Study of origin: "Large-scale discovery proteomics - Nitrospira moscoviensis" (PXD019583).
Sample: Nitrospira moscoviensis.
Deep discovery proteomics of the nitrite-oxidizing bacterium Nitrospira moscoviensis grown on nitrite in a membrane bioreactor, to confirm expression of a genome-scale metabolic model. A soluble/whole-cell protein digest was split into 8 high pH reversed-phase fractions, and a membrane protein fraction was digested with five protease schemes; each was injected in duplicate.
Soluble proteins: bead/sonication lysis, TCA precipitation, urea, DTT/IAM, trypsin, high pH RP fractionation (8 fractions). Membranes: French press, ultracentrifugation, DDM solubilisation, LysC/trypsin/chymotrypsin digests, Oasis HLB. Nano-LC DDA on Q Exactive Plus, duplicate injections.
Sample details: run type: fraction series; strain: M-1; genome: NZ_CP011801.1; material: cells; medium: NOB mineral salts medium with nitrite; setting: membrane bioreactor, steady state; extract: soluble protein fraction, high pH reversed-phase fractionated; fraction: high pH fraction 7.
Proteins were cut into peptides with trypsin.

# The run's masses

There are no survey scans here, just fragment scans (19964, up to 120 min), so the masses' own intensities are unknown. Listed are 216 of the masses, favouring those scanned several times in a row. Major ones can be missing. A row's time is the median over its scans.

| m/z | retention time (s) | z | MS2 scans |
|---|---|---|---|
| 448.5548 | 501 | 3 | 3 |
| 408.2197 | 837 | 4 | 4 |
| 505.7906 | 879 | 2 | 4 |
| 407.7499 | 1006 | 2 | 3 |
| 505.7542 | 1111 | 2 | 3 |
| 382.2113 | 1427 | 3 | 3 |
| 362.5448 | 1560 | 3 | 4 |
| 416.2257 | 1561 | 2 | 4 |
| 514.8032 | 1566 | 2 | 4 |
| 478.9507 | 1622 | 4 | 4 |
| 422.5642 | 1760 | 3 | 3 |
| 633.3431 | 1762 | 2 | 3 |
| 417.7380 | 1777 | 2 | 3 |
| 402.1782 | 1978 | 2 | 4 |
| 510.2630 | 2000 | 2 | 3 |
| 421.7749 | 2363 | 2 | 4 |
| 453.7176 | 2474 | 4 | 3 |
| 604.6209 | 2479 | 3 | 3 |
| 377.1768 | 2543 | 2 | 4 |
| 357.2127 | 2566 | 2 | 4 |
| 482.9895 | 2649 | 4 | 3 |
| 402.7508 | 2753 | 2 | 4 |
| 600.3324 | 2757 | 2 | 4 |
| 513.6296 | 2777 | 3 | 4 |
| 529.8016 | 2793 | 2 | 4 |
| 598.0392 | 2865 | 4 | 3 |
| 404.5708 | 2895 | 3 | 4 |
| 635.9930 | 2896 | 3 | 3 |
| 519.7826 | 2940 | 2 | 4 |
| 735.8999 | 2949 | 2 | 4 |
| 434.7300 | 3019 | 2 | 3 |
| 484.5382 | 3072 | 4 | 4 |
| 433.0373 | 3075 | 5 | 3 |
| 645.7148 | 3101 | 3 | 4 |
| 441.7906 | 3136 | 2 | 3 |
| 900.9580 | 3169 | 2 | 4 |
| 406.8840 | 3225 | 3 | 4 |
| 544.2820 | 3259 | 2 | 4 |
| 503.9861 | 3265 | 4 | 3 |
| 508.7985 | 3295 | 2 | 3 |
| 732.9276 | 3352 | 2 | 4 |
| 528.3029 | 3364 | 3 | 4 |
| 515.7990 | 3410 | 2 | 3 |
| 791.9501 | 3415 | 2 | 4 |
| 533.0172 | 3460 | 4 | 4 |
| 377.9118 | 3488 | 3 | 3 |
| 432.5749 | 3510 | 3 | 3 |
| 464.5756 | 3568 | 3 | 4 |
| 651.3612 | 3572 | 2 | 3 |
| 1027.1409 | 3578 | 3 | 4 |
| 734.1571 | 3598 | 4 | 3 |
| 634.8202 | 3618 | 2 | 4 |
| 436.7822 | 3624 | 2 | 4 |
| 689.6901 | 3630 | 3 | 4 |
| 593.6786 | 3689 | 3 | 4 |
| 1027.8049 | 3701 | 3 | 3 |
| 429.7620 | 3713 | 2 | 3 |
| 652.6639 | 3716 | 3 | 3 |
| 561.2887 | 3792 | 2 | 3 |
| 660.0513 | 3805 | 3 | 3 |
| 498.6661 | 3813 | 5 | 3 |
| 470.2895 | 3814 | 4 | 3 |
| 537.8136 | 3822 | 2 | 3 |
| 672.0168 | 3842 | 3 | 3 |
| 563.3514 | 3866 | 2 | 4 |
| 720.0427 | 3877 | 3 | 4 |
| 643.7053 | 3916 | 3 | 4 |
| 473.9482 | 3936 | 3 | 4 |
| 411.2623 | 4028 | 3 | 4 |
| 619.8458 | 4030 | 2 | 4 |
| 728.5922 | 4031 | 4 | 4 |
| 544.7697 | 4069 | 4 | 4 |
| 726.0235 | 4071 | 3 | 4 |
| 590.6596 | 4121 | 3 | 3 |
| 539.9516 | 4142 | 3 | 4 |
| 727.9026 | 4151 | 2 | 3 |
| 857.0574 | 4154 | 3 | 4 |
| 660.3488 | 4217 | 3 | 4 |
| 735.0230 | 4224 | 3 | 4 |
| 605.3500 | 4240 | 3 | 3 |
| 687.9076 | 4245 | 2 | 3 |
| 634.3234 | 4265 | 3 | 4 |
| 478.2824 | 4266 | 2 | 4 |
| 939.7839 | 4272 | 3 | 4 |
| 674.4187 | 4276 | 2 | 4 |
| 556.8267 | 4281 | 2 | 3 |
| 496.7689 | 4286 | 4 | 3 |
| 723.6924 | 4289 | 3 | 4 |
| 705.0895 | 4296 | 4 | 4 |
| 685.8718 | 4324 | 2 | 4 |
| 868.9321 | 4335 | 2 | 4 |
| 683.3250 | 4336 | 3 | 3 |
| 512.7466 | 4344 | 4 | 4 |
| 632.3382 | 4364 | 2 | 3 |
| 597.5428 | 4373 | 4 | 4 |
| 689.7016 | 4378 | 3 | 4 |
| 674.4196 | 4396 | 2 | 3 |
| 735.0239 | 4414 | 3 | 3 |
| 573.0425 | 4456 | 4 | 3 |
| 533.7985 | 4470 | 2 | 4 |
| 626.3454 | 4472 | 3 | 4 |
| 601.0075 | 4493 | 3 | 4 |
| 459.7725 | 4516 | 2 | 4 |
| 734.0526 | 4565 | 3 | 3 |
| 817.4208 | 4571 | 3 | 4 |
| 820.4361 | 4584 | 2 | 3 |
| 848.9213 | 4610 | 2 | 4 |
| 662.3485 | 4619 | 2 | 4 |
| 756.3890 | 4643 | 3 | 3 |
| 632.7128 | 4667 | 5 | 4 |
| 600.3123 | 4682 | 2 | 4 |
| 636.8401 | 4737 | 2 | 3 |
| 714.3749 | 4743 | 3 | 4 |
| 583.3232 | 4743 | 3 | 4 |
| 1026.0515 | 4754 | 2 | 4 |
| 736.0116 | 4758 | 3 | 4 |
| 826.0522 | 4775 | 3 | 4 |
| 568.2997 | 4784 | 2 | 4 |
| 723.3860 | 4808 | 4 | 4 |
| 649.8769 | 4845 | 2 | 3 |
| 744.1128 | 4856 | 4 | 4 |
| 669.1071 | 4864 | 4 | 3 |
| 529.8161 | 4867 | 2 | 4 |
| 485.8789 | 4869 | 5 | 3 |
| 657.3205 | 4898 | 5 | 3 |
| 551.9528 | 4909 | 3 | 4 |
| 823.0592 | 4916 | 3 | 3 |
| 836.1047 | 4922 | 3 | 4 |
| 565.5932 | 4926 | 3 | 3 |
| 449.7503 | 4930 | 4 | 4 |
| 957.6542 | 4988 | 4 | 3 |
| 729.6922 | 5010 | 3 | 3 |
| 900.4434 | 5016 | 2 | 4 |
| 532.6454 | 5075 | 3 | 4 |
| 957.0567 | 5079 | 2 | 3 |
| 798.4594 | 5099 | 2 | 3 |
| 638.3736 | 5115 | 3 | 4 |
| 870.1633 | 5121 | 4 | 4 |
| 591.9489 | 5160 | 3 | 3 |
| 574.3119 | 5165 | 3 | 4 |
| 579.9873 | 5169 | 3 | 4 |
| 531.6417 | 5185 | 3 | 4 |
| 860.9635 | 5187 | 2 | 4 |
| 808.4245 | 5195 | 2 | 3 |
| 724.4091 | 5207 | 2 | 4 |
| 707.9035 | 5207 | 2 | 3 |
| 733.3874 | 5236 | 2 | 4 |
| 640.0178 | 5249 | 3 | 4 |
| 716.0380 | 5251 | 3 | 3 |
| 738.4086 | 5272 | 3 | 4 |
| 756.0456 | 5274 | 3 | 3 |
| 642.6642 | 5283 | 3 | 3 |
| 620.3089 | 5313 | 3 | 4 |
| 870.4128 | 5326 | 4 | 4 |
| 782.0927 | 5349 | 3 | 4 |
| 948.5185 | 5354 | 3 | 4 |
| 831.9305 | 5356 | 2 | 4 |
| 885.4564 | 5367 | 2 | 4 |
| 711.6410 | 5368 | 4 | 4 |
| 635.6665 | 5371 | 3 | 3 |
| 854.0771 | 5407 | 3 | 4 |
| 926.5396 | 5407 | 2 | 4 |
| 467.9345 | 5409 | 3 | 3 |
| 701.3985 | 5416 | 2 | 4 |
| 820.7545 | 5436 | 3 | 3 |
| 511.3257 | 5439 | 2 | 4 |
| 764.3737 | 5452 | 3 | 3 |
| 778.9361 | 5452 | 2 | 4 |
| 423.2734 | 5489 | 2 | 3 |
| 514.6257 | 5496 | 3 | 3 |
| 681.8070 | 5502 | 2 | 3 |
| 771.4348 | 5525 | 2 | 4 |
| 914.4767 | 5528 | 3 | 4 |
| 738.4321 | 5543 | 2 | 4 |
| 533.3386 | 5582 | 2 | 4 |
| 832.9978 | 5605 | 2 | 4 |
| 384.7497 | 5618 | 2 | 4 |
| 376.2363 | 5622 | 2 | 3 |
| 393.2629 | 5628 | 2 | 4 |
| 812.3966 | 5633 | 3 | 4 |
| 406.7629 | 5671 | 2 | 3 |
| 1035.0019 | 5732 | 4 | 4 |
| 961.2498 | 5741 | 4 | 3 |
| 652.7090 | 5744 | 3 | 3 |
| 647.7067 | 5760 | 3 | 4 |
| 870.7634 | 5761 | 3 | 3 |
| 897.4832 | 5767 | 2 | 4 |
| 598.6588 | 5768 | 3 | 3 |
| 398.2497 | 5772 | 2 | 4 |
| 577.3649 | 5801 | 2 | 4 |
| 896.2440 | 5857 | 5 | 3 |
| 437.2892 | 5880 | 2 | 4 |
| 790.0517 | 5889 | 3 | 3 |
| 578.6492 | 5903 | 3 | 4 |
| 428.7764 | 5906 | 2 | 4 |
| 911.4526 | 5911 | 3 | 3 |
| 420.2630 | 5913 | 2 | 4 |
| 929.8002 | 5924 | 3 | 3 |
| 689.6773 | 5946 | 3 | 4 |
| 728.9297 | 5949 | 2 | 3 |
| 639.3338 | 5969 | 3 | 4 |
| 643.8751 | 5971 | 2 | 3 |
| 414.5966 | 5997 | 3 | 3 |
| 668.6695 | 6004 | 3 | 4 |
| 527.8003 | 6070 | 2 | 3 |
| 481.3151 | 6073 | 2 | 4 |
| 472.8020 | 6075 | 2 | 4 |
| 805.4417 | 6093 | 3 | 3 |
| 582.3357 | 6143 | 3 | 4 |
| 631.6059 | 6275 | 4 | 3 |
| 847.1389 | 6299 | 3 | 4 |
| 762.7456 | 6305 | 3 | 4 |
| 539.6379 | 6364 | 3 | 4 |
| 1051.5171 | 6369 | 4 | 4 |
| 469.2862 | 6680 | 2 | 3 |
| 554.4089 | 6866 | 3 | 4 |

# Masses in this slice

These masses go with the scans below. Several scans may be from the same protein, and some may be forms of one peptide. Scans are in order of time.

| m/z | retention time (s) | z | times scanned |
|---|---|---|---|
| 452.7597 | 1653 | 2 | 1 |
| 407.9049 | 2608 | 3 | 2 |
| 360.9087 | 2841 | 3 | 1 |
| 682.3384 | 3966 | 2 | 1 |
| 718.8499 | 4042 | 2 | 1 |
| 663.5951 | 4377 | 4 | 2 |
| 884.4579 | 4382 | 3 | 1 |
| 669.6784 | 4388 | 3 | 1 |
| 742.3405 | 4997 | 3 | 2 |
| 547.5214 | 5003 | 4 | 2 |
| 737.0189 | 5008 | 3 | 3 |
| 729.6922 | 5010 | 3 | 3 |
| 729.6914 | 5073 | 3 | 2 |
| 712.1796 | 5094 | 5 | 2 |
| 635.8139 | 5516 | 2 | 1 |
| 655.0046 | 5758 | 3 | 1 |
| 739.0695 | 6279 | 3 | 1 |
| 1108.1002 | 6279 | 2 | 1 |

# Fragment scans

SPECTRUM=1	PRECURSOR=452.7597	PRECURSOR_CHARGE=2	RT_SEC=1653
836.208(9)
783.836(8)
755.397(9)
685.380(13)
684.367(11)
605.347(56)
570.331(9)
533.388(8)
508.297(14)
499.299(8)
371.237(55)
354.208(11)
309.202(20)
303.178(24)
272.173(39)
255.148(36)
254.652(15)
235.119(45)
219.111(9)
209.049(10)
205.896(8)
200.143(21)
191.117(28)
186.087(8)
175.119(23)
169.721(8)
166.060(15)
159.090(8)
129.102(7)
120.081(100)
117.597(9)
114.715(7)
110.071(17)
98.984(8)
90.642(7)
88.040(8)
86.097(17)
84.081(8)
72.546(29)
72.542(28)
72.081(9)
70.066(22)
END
Likeliest peptide: WLPHPVR [95%]
Annotated peaks: 70.066 = imm P | 72.081 = imm V | 86.097 = imm L/I | 110.071 = imm H | 159.090 = imm W | 175.119 = y1 | 254.652 = y4++ | 272.173 = a2 | 303.178 = y5++ | 354.208 = y3-NH3 | 371.237 = y3 | 508.297 = y4 | 605.347 = y5

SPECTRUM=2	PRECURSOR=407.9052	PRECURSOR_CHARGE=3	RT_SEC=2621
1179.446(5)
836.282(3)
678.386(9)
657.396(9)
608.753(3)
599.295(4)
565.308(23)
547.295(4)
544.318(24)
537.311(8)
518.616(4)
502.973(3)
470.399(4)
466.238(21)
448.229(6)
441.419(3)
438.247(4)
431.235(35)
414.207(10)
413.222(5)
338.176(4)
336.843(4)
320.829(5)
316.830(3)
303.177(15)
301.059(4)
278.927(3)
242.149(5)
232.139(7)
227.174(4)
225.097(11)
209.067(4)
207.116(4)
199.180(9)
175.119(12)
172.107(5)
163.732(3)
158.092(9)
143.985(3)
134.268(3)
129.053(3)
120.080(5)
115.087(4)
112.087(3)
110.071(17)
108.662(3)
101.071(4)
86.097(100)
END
Likeliest peptide: HSLGAVLLQAGR [99%]
Annotated peaks: 86.097 = imm L/I | 101.071 = imm Q | 110.071 = imm H | 112.087 = imm R-NH3 | 158.092 = y1-NH3 | 175.119 = y1 | 199.180 = int LL-CO | 225.097 = b2 | 227.174 = int LL | 232.139 = y2 | 242.149 = int LQ | 303.177 = y3 | 413.222 = y4-H2O | 414.207 = y4-NH3 | 431.235 = y4 | 438.247 = a5 | 448.229 = b5-H2O | 466.238 = b5 | 537.311 = a6 | 544.318 = y5 | 547.295 = b6-H2O | 565.308 = b6 | 657.396 = y6 | 678.386 = b7

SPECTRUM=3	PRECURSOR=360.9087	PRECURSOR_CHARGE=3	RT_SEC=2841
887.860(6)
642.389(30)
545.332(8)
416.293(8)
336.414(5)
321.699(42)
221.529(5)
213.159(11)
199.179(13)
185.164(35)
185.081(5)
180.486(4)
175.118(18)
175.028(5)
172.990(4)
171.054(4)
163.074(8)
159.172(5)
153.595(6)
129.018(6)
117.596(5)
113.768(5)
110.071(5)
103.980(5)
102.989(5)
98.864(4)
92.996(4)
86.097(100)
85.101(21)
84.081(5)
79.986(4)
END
Likeliest peptide: LVILPEIKR [99%]
Annotated peaks: 84.081 = imm K-NH3 | 86.097 = imm L/I | 175.118 = y1 | 185.164 = a2 | 213.159 = b2 | 321.699 = y5++ | 416.293 = y3 | 545.332 = y4 | 642.389 = y5

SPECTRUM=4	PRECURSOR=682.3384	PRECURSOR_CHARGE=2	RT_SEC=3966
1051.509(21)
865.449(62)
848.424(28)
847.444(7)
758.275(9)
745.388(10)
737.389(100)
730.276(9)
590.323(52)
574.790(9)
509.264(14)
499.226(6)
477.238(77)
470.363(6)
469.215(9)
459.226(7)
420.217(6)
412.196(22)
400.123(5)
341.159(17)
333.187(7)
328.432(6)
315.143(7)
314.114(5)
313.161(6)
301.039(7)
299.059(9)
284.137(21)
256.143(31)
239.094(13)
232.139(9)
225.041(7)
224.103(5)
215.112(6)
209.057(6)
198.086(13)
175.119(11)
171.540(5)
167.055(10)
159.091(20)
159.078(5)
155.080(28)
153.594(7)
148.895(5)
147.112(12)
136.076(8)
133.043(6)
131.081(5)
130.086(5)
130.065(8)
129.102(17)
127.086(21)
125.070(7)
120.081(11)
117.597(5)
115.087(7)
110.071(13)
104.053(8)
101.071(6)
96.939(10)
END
Likeliest peptide: ASGPWQFIGSTGR [99%]
Annotated peaks: 101.071 = imm Q | 120.081 = imm F | 127.086 = int GP-CO | 131.081 = a2 | 155.080 = int GP | 159.078 = b2 | 159.091 = imm W | 175.119 = y1 | 198.086 = b3-H2O | 215.112 = y2-NH3 | 232.139 = y2 | 256.143 = int PW-CO | 284.137 = int PW | 315.143 = int WQ | 333.187 = y3 | 341.159 = int GPW | 412.196 = int PWQ | 420.217 = y4 | 459.226 = y5-H2O | 469.215 = int GPWQ | 477.238 = y5 | 499.226 = b5 | 574.790 = y10++ | 590.323 = y6 | 737.389 = y7 | 847.444 = y8-H2O | 848.424 = y8-NH3 | 865.449 = y8

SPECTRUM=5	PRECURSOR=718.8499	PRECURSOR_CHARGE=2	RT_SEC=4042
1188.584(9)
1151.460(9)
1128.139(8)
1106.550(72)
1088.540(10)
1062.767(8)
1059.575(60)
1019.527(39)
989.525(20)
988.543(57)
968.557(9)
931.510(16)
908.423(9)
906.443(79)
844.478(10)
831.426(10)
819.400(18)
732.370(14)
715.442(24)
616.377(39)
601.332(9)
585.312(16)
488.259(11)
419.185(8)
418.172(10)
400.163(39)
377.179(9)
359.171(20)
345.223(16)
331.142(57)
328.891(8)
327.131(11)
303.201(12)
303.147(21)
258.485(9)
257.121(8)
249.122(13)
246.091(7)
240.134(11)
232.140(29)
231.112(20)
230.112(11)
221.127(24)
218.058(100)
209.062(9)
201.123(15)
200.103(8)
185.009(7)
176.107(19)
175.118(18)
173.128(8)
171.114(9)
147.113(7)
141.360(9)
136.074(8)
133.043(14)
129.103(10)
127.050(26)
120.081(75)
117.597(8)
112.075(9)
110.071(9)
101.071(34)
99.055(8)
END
Likeliest peptide: C(cam)GISISSMLQQGR [99%]
Annotated peaks: 101.071 = imm Q | 133.043 = a1 | 171.114 = int GI | 173.128 = int IS-CO | 175.118 = y1 | 201.123 = int IS | 218.058 = b2 | 232.140 = y2 | 257.121 = int QQ | 303.147 = a3 | 331.142 = b3 | 400.163 = b4-H2O | 418.172 = b4 | 488.259 = y4 | 601.332 = y5 | 732.370 = y6 | 819.400 = y7 | 906.443 = y8 | 1019.527 = y9 | 1088.540 = y10-H2O | 1106.550 = y10

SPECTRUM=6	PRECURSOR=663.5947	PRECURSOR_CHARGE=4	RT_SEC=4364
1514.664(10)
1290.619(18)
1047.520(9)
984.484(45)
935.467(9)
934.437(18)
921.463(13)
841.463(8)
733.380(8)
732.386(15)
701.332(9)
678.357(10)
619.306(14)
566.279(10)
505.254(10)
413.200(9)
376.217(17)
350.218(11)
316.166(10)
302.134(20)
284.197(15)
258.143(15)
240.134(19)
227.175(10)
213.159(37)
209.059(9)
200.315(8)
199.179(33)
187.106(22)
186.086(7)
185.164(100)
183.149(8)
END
Likeliest peptide: VIAVSVDPLDSHKGWISDINETQK [90%]
Annotated peaks: 185.164 = a2 | 187.106 = int VS | 213.159 = b2 | 258.143 = y2-NH3 | 284.197 = b3 | 302.134 = int SVD | 376.217 = y3 | 413.200 = int PLDS | 505.254 = y4 | 619.306 = y5 | 678.357 = b19+++ | 732.386 = y6 | 934.437 = y8 | 984.484 = y17++ | 1047.520 = y9 | 1290.619 = y11

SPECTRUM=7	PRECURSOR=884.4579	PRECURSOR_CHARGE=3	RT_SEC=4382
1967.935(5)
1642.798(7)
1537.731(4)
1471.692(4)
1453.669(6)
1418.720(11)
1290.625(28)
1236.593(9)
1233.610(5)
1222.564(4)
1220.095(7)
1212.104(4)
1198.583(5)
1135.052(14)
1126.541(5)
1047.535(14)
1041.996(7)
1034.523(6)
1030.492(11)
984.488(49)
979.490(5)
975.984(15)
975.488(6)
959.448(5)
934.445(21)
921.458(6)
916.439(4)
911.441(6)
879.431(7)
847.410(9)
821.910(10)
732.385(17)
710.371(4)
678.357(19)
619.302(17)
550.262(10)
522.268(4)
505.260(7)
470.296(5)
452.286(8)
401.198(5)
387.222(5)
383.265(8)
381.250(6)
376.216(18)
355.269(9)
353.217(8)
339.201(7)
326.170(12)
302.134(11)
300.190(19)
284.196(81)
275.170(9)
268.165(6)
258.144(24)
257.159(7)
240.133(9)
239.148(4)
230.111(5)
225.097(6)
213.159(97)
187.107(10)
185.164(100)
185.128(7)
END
Same neutral mass as scan 6, in a different charge state and at about the same time. The peaks in common include scan 6's y3, y4, y5, y6, y8, y9, y11 and y17++.
Likeliest peptide: VIAVSVDPLDSHKGWISDINETQK [99%]
Annotated peaks: 185.128 = int IA | 185.164 = a2 | 187.107 = int VS | 213.159 = b2 | 225.097 = int SH | 230.111 = int TQ | 257.159 = y2-H2O | 258.144 = y2-NH3 | 275.170 = y2 | 284.196 = b3 | 302.134 = int SVD | 326.170 = int DPL | 355.269 = a4 | 376.216 = y3 | 383.265 = b4 | 452.286 = b5-H2O | 470.296 = b5 | 505.260 = y4 | 550.262 = int PLDSH | 619.302 = y5 | 678.357 = int PLDSHK | 732.385 = y6 | 821.910 = y14++ | 847.410 = y7 | 879.431 = y15++ | 916.439 = y8-H2O | 934.445 = y8 | 975.488 = y17-H2O++ | 975.984 = y17-NH3++ | 984.488 = y17++ | 1030.492 = y9-NH3 | 1041.996 = y18++ | 1047.535 = y9 | 1126.541 = y20-NH3++ | 1135.052 = y20++ | 1220.095 = y22++ | 1233.610 = y10 | 1290.625 = y11 | 1418.720 = y12 | 1642.798 = y14

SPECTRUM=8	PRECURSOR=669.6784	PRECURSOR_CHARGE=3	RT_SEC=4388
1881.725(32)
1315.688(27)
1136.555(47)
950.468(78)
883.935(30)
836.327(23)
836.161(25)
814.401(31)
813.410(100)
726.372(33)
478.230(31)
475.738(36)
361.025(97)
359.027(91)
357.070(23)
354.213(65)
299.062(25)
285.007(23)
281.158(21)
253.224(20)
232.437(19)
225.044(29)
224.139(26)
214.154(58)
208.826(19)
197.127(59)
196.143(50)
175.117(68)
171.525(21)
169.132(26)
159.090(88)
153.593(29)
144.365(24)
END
Likeliest peptide: QLTTSVAGLWHSVSYTTR [90%]
Annotated peaks: 159.090 = imm W | 175.117 = y1 | 214.154 = a2 | 224.139 = b2-H2O | 475.738 = y8++ | 726.372 = y6 | 813.410 = y7 | 950.468 = y8 | 1136.555 = y9

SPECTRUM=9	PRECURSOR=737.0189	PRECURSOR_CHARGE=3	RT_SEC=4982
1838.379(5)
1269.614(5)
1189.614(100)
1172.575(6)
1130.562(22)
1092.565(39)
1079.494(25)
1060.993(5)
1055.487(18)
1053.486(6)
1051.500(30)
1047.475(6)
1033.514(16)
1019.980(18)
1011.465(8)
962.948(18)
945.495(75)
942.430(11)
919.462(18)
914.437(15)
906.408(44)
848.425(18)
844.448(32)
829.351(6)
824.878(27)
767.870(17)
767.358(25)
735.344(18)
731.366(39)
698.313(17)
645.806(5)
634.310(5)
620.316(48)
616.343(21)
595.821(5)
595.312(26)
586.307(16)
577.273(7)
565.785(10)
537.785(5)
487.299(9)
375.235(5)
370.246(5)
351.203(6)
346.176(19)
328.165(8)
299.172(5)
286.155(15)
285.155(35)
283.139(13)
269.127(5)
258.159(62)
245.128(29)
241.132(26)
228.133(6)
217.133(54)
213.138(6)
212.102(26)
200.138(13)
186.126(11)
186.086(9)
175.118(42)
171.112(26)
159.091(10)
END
Likeliest peptide: VANLYDMIHPNALDNMTVR with a sodium ion in place of a proton (+21.982 Da); the site is not settled [90%]
Annotated peaks: 171.112 = b2 | 175.118 = y1 | 245.128 = y4-NH3++ | 283.139 = int PNA | 285.155 = b3 | 299.172 = int ANL | 375.235 = y3 | 565.785 = y10++ | 620.316 = y5 | 634.310 = y11++ | 645.806 = b11++ | 698.313 = b6 | 735.344 = y6 | 824.878 = y14++ | 829.351 = b7 | 848.425 = y7 | 906.408 = y15++ | 914.437 = a8 | 919.462 = y8 | 942.430 = b8 | 962.948 = y16++ | 1011.465 = y17-NH3++ | 1019.980 = y17++ | 1033.514 = y9 | 1051.500 = a9 | 1055.487 = y18++ | 1079.494 = b9 | 1130.562 = y10

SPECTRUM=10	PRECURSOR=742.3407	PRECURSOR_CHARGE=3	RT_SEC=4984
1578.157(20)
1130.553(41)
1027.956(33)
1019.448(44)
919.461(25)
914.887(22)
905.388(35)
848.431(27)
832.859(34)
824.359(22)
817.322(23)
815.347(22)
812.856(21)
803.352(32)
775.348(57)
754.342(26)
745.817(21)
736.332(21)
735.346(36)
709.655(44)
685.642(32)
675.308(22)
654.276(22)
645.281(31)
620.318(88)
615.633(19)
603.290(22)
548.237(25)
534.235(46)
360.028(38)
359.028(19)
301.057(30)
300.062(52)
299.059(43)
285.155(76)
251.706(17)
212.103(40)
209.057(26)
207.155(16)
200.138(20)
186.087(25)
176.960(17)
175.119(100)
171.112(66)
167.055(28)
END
Compared with scan 9, the neutral mass is about 15.97 Da heavier. Recurring here: that scan's b2, b3, y1, y5, y6, y7, y8 and y10. Shifted by that mass, divided by the ion's charge: scan 9's y14++ to 832.859, y17++ to 1027.956.
Likeliest peptide: VANLYDMIHPNALDNMTVR with a calcium ion in place of two protons (+37.947 Da); the site is not settled [90%]
Annotated peaks: 171.112 = b2 | 175.119 = y1 | 186.087 = int AN | 212.103 = int PN | 285.155 = b3 | 548.237 = b9++ | 603.290 = y5-NH3 | 620.318 = y5 | 645.281 = b11-NH3++ | 685.642 = y17+++ | 735.346 = y6 | 736.332 = parent-H2O+++ | 803.352 = b14++ | 824.359 = y14-NH3++ | 832.859 = y14++ | 848.431 = y7 | 905.388 = y15-H2O++ | 919.461 = y8 | 1019.448 = y17-NH3++ | 1027.956 = y17++ | 1130.553 = y10

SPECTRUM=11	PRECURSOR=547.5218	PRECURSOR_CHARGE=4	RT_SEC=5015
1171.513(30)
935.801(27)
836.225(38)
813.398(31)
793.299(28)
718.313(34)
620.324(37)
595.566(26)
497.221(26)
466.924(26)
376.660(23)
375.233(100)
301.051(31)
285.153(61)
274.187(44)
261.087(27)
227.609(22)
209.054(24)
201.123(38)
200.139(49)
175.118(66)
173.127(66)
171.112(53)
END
Against scan 9, the neutral mass is about 21.98 Da lighter. Shared peaks include that scan's b2, b3, y1, y3 and y5.
Likeliest peptide: VANLYDMIHPNALDNMTVR [90%]
Annotated peaks: 171.112 = b2 | 173.127 = int TV-CO | 175.118 = y1 | 201.123 = int TV | 274.187 = y2 | 285.153 = b3 | 375.233 = y3 | 620.324 = y5 | 718.313 = y6-NH3

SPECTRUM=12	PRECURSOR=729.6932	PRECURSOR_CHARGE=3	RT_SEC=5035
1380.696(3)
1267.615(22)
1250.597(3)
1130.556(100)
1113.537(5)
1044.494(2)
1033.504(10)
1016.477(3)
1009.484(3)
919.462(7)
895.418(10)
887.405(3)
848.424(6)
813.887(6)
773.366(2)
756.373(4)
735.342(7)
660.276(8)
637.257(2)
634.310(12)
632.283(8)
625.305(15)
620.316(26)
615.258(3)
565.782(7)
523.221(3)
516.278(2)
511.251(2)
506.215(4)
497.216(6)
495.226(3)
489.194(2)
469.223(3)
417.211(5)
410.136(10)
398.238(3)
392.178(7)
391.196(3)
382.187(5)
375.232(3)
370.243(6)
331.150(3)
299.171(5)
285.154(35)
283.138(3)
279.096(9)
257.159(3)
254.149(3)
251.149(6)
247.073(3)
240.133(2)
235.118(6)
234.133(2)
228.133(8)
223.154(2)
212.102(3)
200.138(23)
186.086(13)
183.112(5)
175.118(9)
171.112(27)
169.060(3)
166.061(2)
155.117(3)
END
The same neutral mass as scan 11, in a different charge state and at about the same time. Shared peaks include that scan's b2, b3, y1, y3 and y5.
Likeliest peptide: VANLYDMIHPNALDNMTVR [99%]
Annotated peaks: 171.112 = b2 | 175.118 = y1 | 186.086 = int AN | 200.138 = int NL-CO | 212.102 = int PN | 223.154 = int IH-CO | 228.133 = int NL | 235.118 = int HP | 247.073 = int DM | 251.149 = int IH | 257.159 = a3 | 279.096 = int YD | 283.138 = int PNA | 285.154 = b3 | 299.171 = int ANL | 370.243 = a4 | 375.232 = y3 | 382.187 = int MIH | 391.196 = int NLY | 392.178 = int LYD | 398.238 = b4 | 410.136 = int YDM | 497.216 = int DMIH | 511.251 = int PNALD | 523.221 = int LYDM | 565.782 = y10++ | 620.316 = y5 | 625.305 = y11-H2O++ | 634.310 = y11++ | 735.342 = y6 | 756.373 = y13++ | 813.887 = y14++ | 848.424 = y7 | 895.418 = y15++ | 919.462 = y8 | 1016.477 = y9-NH3 | 1033.504 = y9 | 1044.494 = y18++ | 1113.537 = y10-NH3 | 1130.556 = y10 | 1250.597 = b11-H2O | 1267.615 = y11 | 1380.696 = y12

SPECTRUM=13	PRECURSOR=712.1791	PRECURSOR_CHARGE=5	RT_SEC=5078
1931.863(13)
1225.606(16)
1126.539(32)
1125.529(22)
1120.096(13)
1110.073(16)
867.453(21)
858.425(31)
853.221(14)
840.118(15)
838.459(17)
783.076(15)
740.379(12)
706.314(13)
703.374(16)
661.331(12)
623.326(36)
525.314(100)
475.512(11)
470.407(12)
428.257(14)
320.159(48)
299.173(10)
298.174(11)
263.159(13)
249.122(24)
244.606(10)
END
Likeliest peptide: no peptide assigned

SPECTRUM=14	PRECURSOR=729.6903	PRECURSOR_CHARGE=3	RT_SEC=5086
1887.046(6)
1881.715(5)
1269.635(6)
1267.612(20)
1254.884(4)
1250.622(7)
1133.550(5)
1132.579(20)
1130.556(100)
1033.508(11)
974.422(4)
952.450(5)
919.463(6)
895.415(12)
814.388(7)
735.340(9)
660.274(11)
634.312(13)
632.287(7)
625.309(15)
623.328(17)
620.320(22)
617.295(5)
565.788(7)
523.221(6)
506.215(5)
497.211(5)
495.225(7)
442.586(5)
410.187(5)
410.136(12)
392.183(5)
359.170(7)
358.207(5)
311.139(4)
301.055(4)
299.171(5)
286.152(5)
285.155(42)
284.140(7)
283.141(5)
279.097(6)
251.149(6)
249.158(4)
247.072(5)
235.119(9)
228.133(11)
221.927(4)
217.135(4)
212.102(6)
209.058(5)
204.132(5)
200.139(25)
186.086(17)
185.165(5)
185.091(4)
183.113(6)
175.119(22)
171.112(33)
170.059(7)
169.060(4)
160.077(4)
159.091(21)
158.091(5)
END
Same precursor as scan 12. Shared peaks include that scan's y6, y8, y9, y10, y10++, y11, y11++ and y15++.
Likeliest peptide: VANLYDMIHPNALDNMTVR [99%]
Annotated peaks: 158.091 = y1-NH3 | 171.112 = b2 | 175.119 = y1 | 186.086 = int AN | 200.139 = int NL-CO | 212.102 = int PN | 228.133 = int NL | 235.119 = int HP | 247.072 = int DM | 251.149 = int IH | 279.097 = int YD | 283.141 = int PNA | 285.155 = b3 | 299.171 = int ANL | 358.207 = y3-NH3 | 359.170 = y6-H2O++ | 392.183 = int LYD | 410.136 = int YDM | 523.221 = int LYDM | 565.788 = y10++ | 620.320 = y5 | 625.309 = y11-H2O++ | 634.312 = y11++ | 735.340 = y6 | 895.415 = y15++ | 919.463 = y8 | 1033.508 = y9 | 1130.556 = y10 | 1267.612 = y11

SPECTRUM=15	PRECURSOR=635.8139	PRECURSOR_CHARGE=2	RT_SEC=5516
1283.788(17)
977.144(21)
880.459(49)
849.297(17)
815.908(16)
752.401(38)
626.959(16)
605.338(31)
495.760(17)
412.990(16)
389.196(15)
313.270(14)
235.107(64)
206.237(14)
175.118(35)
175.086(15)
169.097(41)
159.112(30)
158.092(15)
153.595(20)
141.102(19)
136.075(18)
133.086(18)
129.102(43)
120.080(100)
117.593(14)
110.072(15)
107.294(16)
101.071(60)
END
Likeliest peptide: DFQQFMSLVR [90%]
Annotated peaks: 101.071 = imm Q | 120.080 = imm F | 158.092 = y1-NH3 | 175.118 = y1 | 235.107 = a2 | 495.760 = y8-H2O++ | 605.338 = y5 | 752.401 = y6 | 880.459 = y7

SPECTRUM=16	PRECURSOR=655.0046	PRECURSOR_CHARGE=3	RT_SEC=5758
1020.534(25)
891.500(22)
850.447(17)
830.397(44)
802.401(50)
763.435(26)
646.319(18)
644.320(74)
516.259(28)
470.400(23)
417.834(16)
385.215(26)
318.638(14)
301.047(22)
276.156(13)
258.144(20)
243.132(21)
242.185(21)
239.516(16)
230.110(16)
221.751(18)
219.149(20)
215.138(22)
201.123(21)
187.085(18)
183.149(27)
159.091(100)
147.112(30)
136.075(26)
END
Likeliest peptide: RLDMQWLEQNFILEK [99%]
Annotated peaks: 147.112 = y1 | 159.091 = imm W | 215.138 = int LE-CO | 243.132 = int LE | 258.144 = y2-H2O | 276.156 = y2 | 385.215 = b3 | 516.259 = b4 | 644.320 = b5 | 763.435 = y6 | 802.401 = a6 | 830.397 = b6 | 891.500 = y7 | 1020.534 = y8

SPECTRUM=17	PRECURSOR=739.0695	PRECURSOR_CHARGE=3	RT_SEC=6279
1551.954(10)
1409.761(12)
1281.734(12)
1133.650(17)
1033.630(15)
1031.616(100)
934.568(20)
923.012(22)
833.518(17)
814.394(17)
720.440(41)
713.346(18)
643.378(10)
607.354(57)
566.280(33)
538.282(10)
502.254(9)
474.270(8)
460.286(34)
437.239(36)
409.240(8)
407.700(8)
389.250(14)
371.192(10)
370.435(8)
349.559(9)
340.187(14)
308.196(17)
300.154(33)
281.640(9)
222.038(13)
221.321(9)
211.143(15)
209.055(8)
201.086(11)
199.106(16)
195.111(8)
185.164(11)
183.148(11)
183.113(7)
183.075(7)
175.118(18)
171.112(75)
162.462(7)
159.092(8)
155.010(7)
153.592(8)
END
Likeliest peptide: AVEAPPLEEFTPTLLFALTR [99%]
Annotated peaks: 171.112 = b2 | 175.118 = y1 | 183.075 = int EA-H2O | 183.148 = int PL-CO | 195.111 = int PP | 199.106 = int TP | 201.086 = int EA | 211.143 = int PL | 300.154 = b3 | 308.196 = int PPL | 340.187 = int PLE | 371.192 = b4 | 389.250 = y3 | 437.239 = int PPLE | 460.286 = y4 | 566.280 = int PPLEE | 607.354 = y5 | 643.378 = int PTLLFA | 713.346 = int PPLEEF | 720.440 = y6 | 833.518 = y7 | 923.012 = y16++ | 934.568 = y8 | 1031.616 = y9

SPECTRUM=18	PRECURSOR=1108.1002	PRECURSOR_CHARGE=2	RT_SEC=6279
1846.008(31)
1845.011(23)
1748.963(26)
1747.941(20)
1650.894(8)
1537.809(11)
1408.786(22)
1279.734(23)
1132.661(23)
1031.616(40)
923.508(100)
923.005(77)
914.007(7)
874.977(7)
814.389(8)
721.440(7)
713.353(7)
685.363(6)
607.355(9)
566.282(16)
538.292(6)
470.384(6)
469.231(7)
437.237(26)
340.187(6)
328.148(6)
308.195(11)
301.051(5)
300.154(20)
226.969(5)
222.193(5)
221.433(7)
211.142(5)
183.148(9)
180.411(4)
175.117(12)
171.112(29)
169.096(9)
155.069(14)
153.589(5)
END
Same neutral mass as scan 17, at another charge and at about the same time. The peaks in common include scan 17's b2, b3, y1, y5, y9 and y16++.
Likeliest peptide: AVEAPPLEEFTPTLLFALTR [99%]
Annotated peaks: 169.096 = int AP | 171.112 = b2 | 175.117 = y1 | 183.148 = int PL-CO | 211.142 = int PL | 300.154 = b3 | 308.195 = int PPL | 340.187 = int PLE | 437.237 = int PPLE | 607.355 = y5 | 914.007 = y16-H2O++ | 923.005 = y16++ | 923.508 = y16++ isotope | 1031.616 = y9 | 1132.661 = y10 | 1279.734 = y11 | 1408.786 = y12 | 1537.809 = y13 | 1650.894 = y14 | 1747.941 = y15 | 1845.011 = y16 | 1846.008 = y16 isotope

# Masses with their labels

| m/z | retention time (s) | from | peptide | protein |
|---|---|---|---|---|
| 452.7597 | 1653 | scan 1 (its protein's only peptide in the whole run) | WLPHPVR | cobD (rests on one peptide) |
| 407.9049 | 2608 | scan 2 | HSLGAVLLQAGR | Tetratricopeptide repeat protein (A0A0K2G6J2) |
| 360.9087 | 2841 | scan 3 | LVILPEIKR | Transglycosylase SLT domain-containing protein (A0A0K2G7B5) |
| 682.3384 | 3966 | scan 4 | ASGPWQFIGSTGR | Transglycosylase SLT domain-containing protein (A0A0K2G7B5) |
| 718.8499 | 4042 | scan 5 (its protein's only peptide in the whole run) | C(cam)GISISSMLQQGR | hom (rests on one peptide) |
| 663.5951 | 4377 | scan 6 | VIAVSVDPLDSHKGWISDINETQK | bcp3 |
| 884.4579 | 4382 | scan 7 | VIAVSVDPLDSHKGWISDINETQK | bcp3 |
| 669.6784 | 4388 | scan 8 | QLTTSVAGLWHSVSYTTR | gmk |
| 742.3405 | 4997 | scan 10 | VANLYDMIHPNALDNMTVR and a calcium ion in place of two protons (+37.947 Da), position not fixed by the fragments | bcp3 |
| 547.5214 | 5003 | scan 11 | VANLYDMIHPNALDNMTVR | bcp3 |
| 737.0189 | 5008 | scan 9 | VANLYDMIHPNALDNMTVR with a sodium ion in place of a proton (+21.982 Da); the site is not settled | bcp3 |
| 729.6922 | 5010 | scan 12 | VANLYDMIHPNALDNMTVR | bcp3 |
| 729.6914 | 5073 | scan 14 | VANLYDMIHPNALDNMTVR | bcp3 |
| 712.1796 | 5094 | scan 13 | no label | - |
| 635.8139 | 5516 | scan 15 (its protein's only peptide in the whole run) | DFQQFMSLVR | Uncharacterized protein (A0A0K2GCR4) (rests on one peptide) |
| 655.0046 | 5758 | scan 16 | RLDMQWLEQNFILEK | gmk |
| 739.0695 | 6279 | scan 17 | AVEAPPLEEFTPTLLFALTR | Tetratricopeptide repeat protein (A0A0K2G6J2) |
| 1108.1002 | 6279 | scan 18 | AVEAPPLEEFTPTLLFALTR | Tetratricopeptide repeat protein (A0A0K2G6J2) |

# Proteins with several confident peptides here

- Scans 2, 17 and 18: 2 peptides of Tetratricopeptide repeat protein (NITMOv2_0020, A0A0K2G6J2). These scans cover residues 348-367 and 486-497 of its 558 residues.
- Scans 3 and 4: 2 peptides of Transglycosylase SLT domain-containing protein (NITMOv2_0412, A0A0K2G7B5). These scans cover residues 61-69 and 164-176 of its 352 residues.
- Scans 6, 7, 9, 10, 11, 12 and 14: 2 peptides of Peroxiredoxin (bcp3, A0A0K2GCR5). These scans cover residues 66-89 and 104-122 of its 211 residues.
- Scans 8 and 16: 2 peptides of Guanylate kinase (gmk, A0A0K2GC13). These scans cover residues 44-61 and 211-225 of its 238 residues.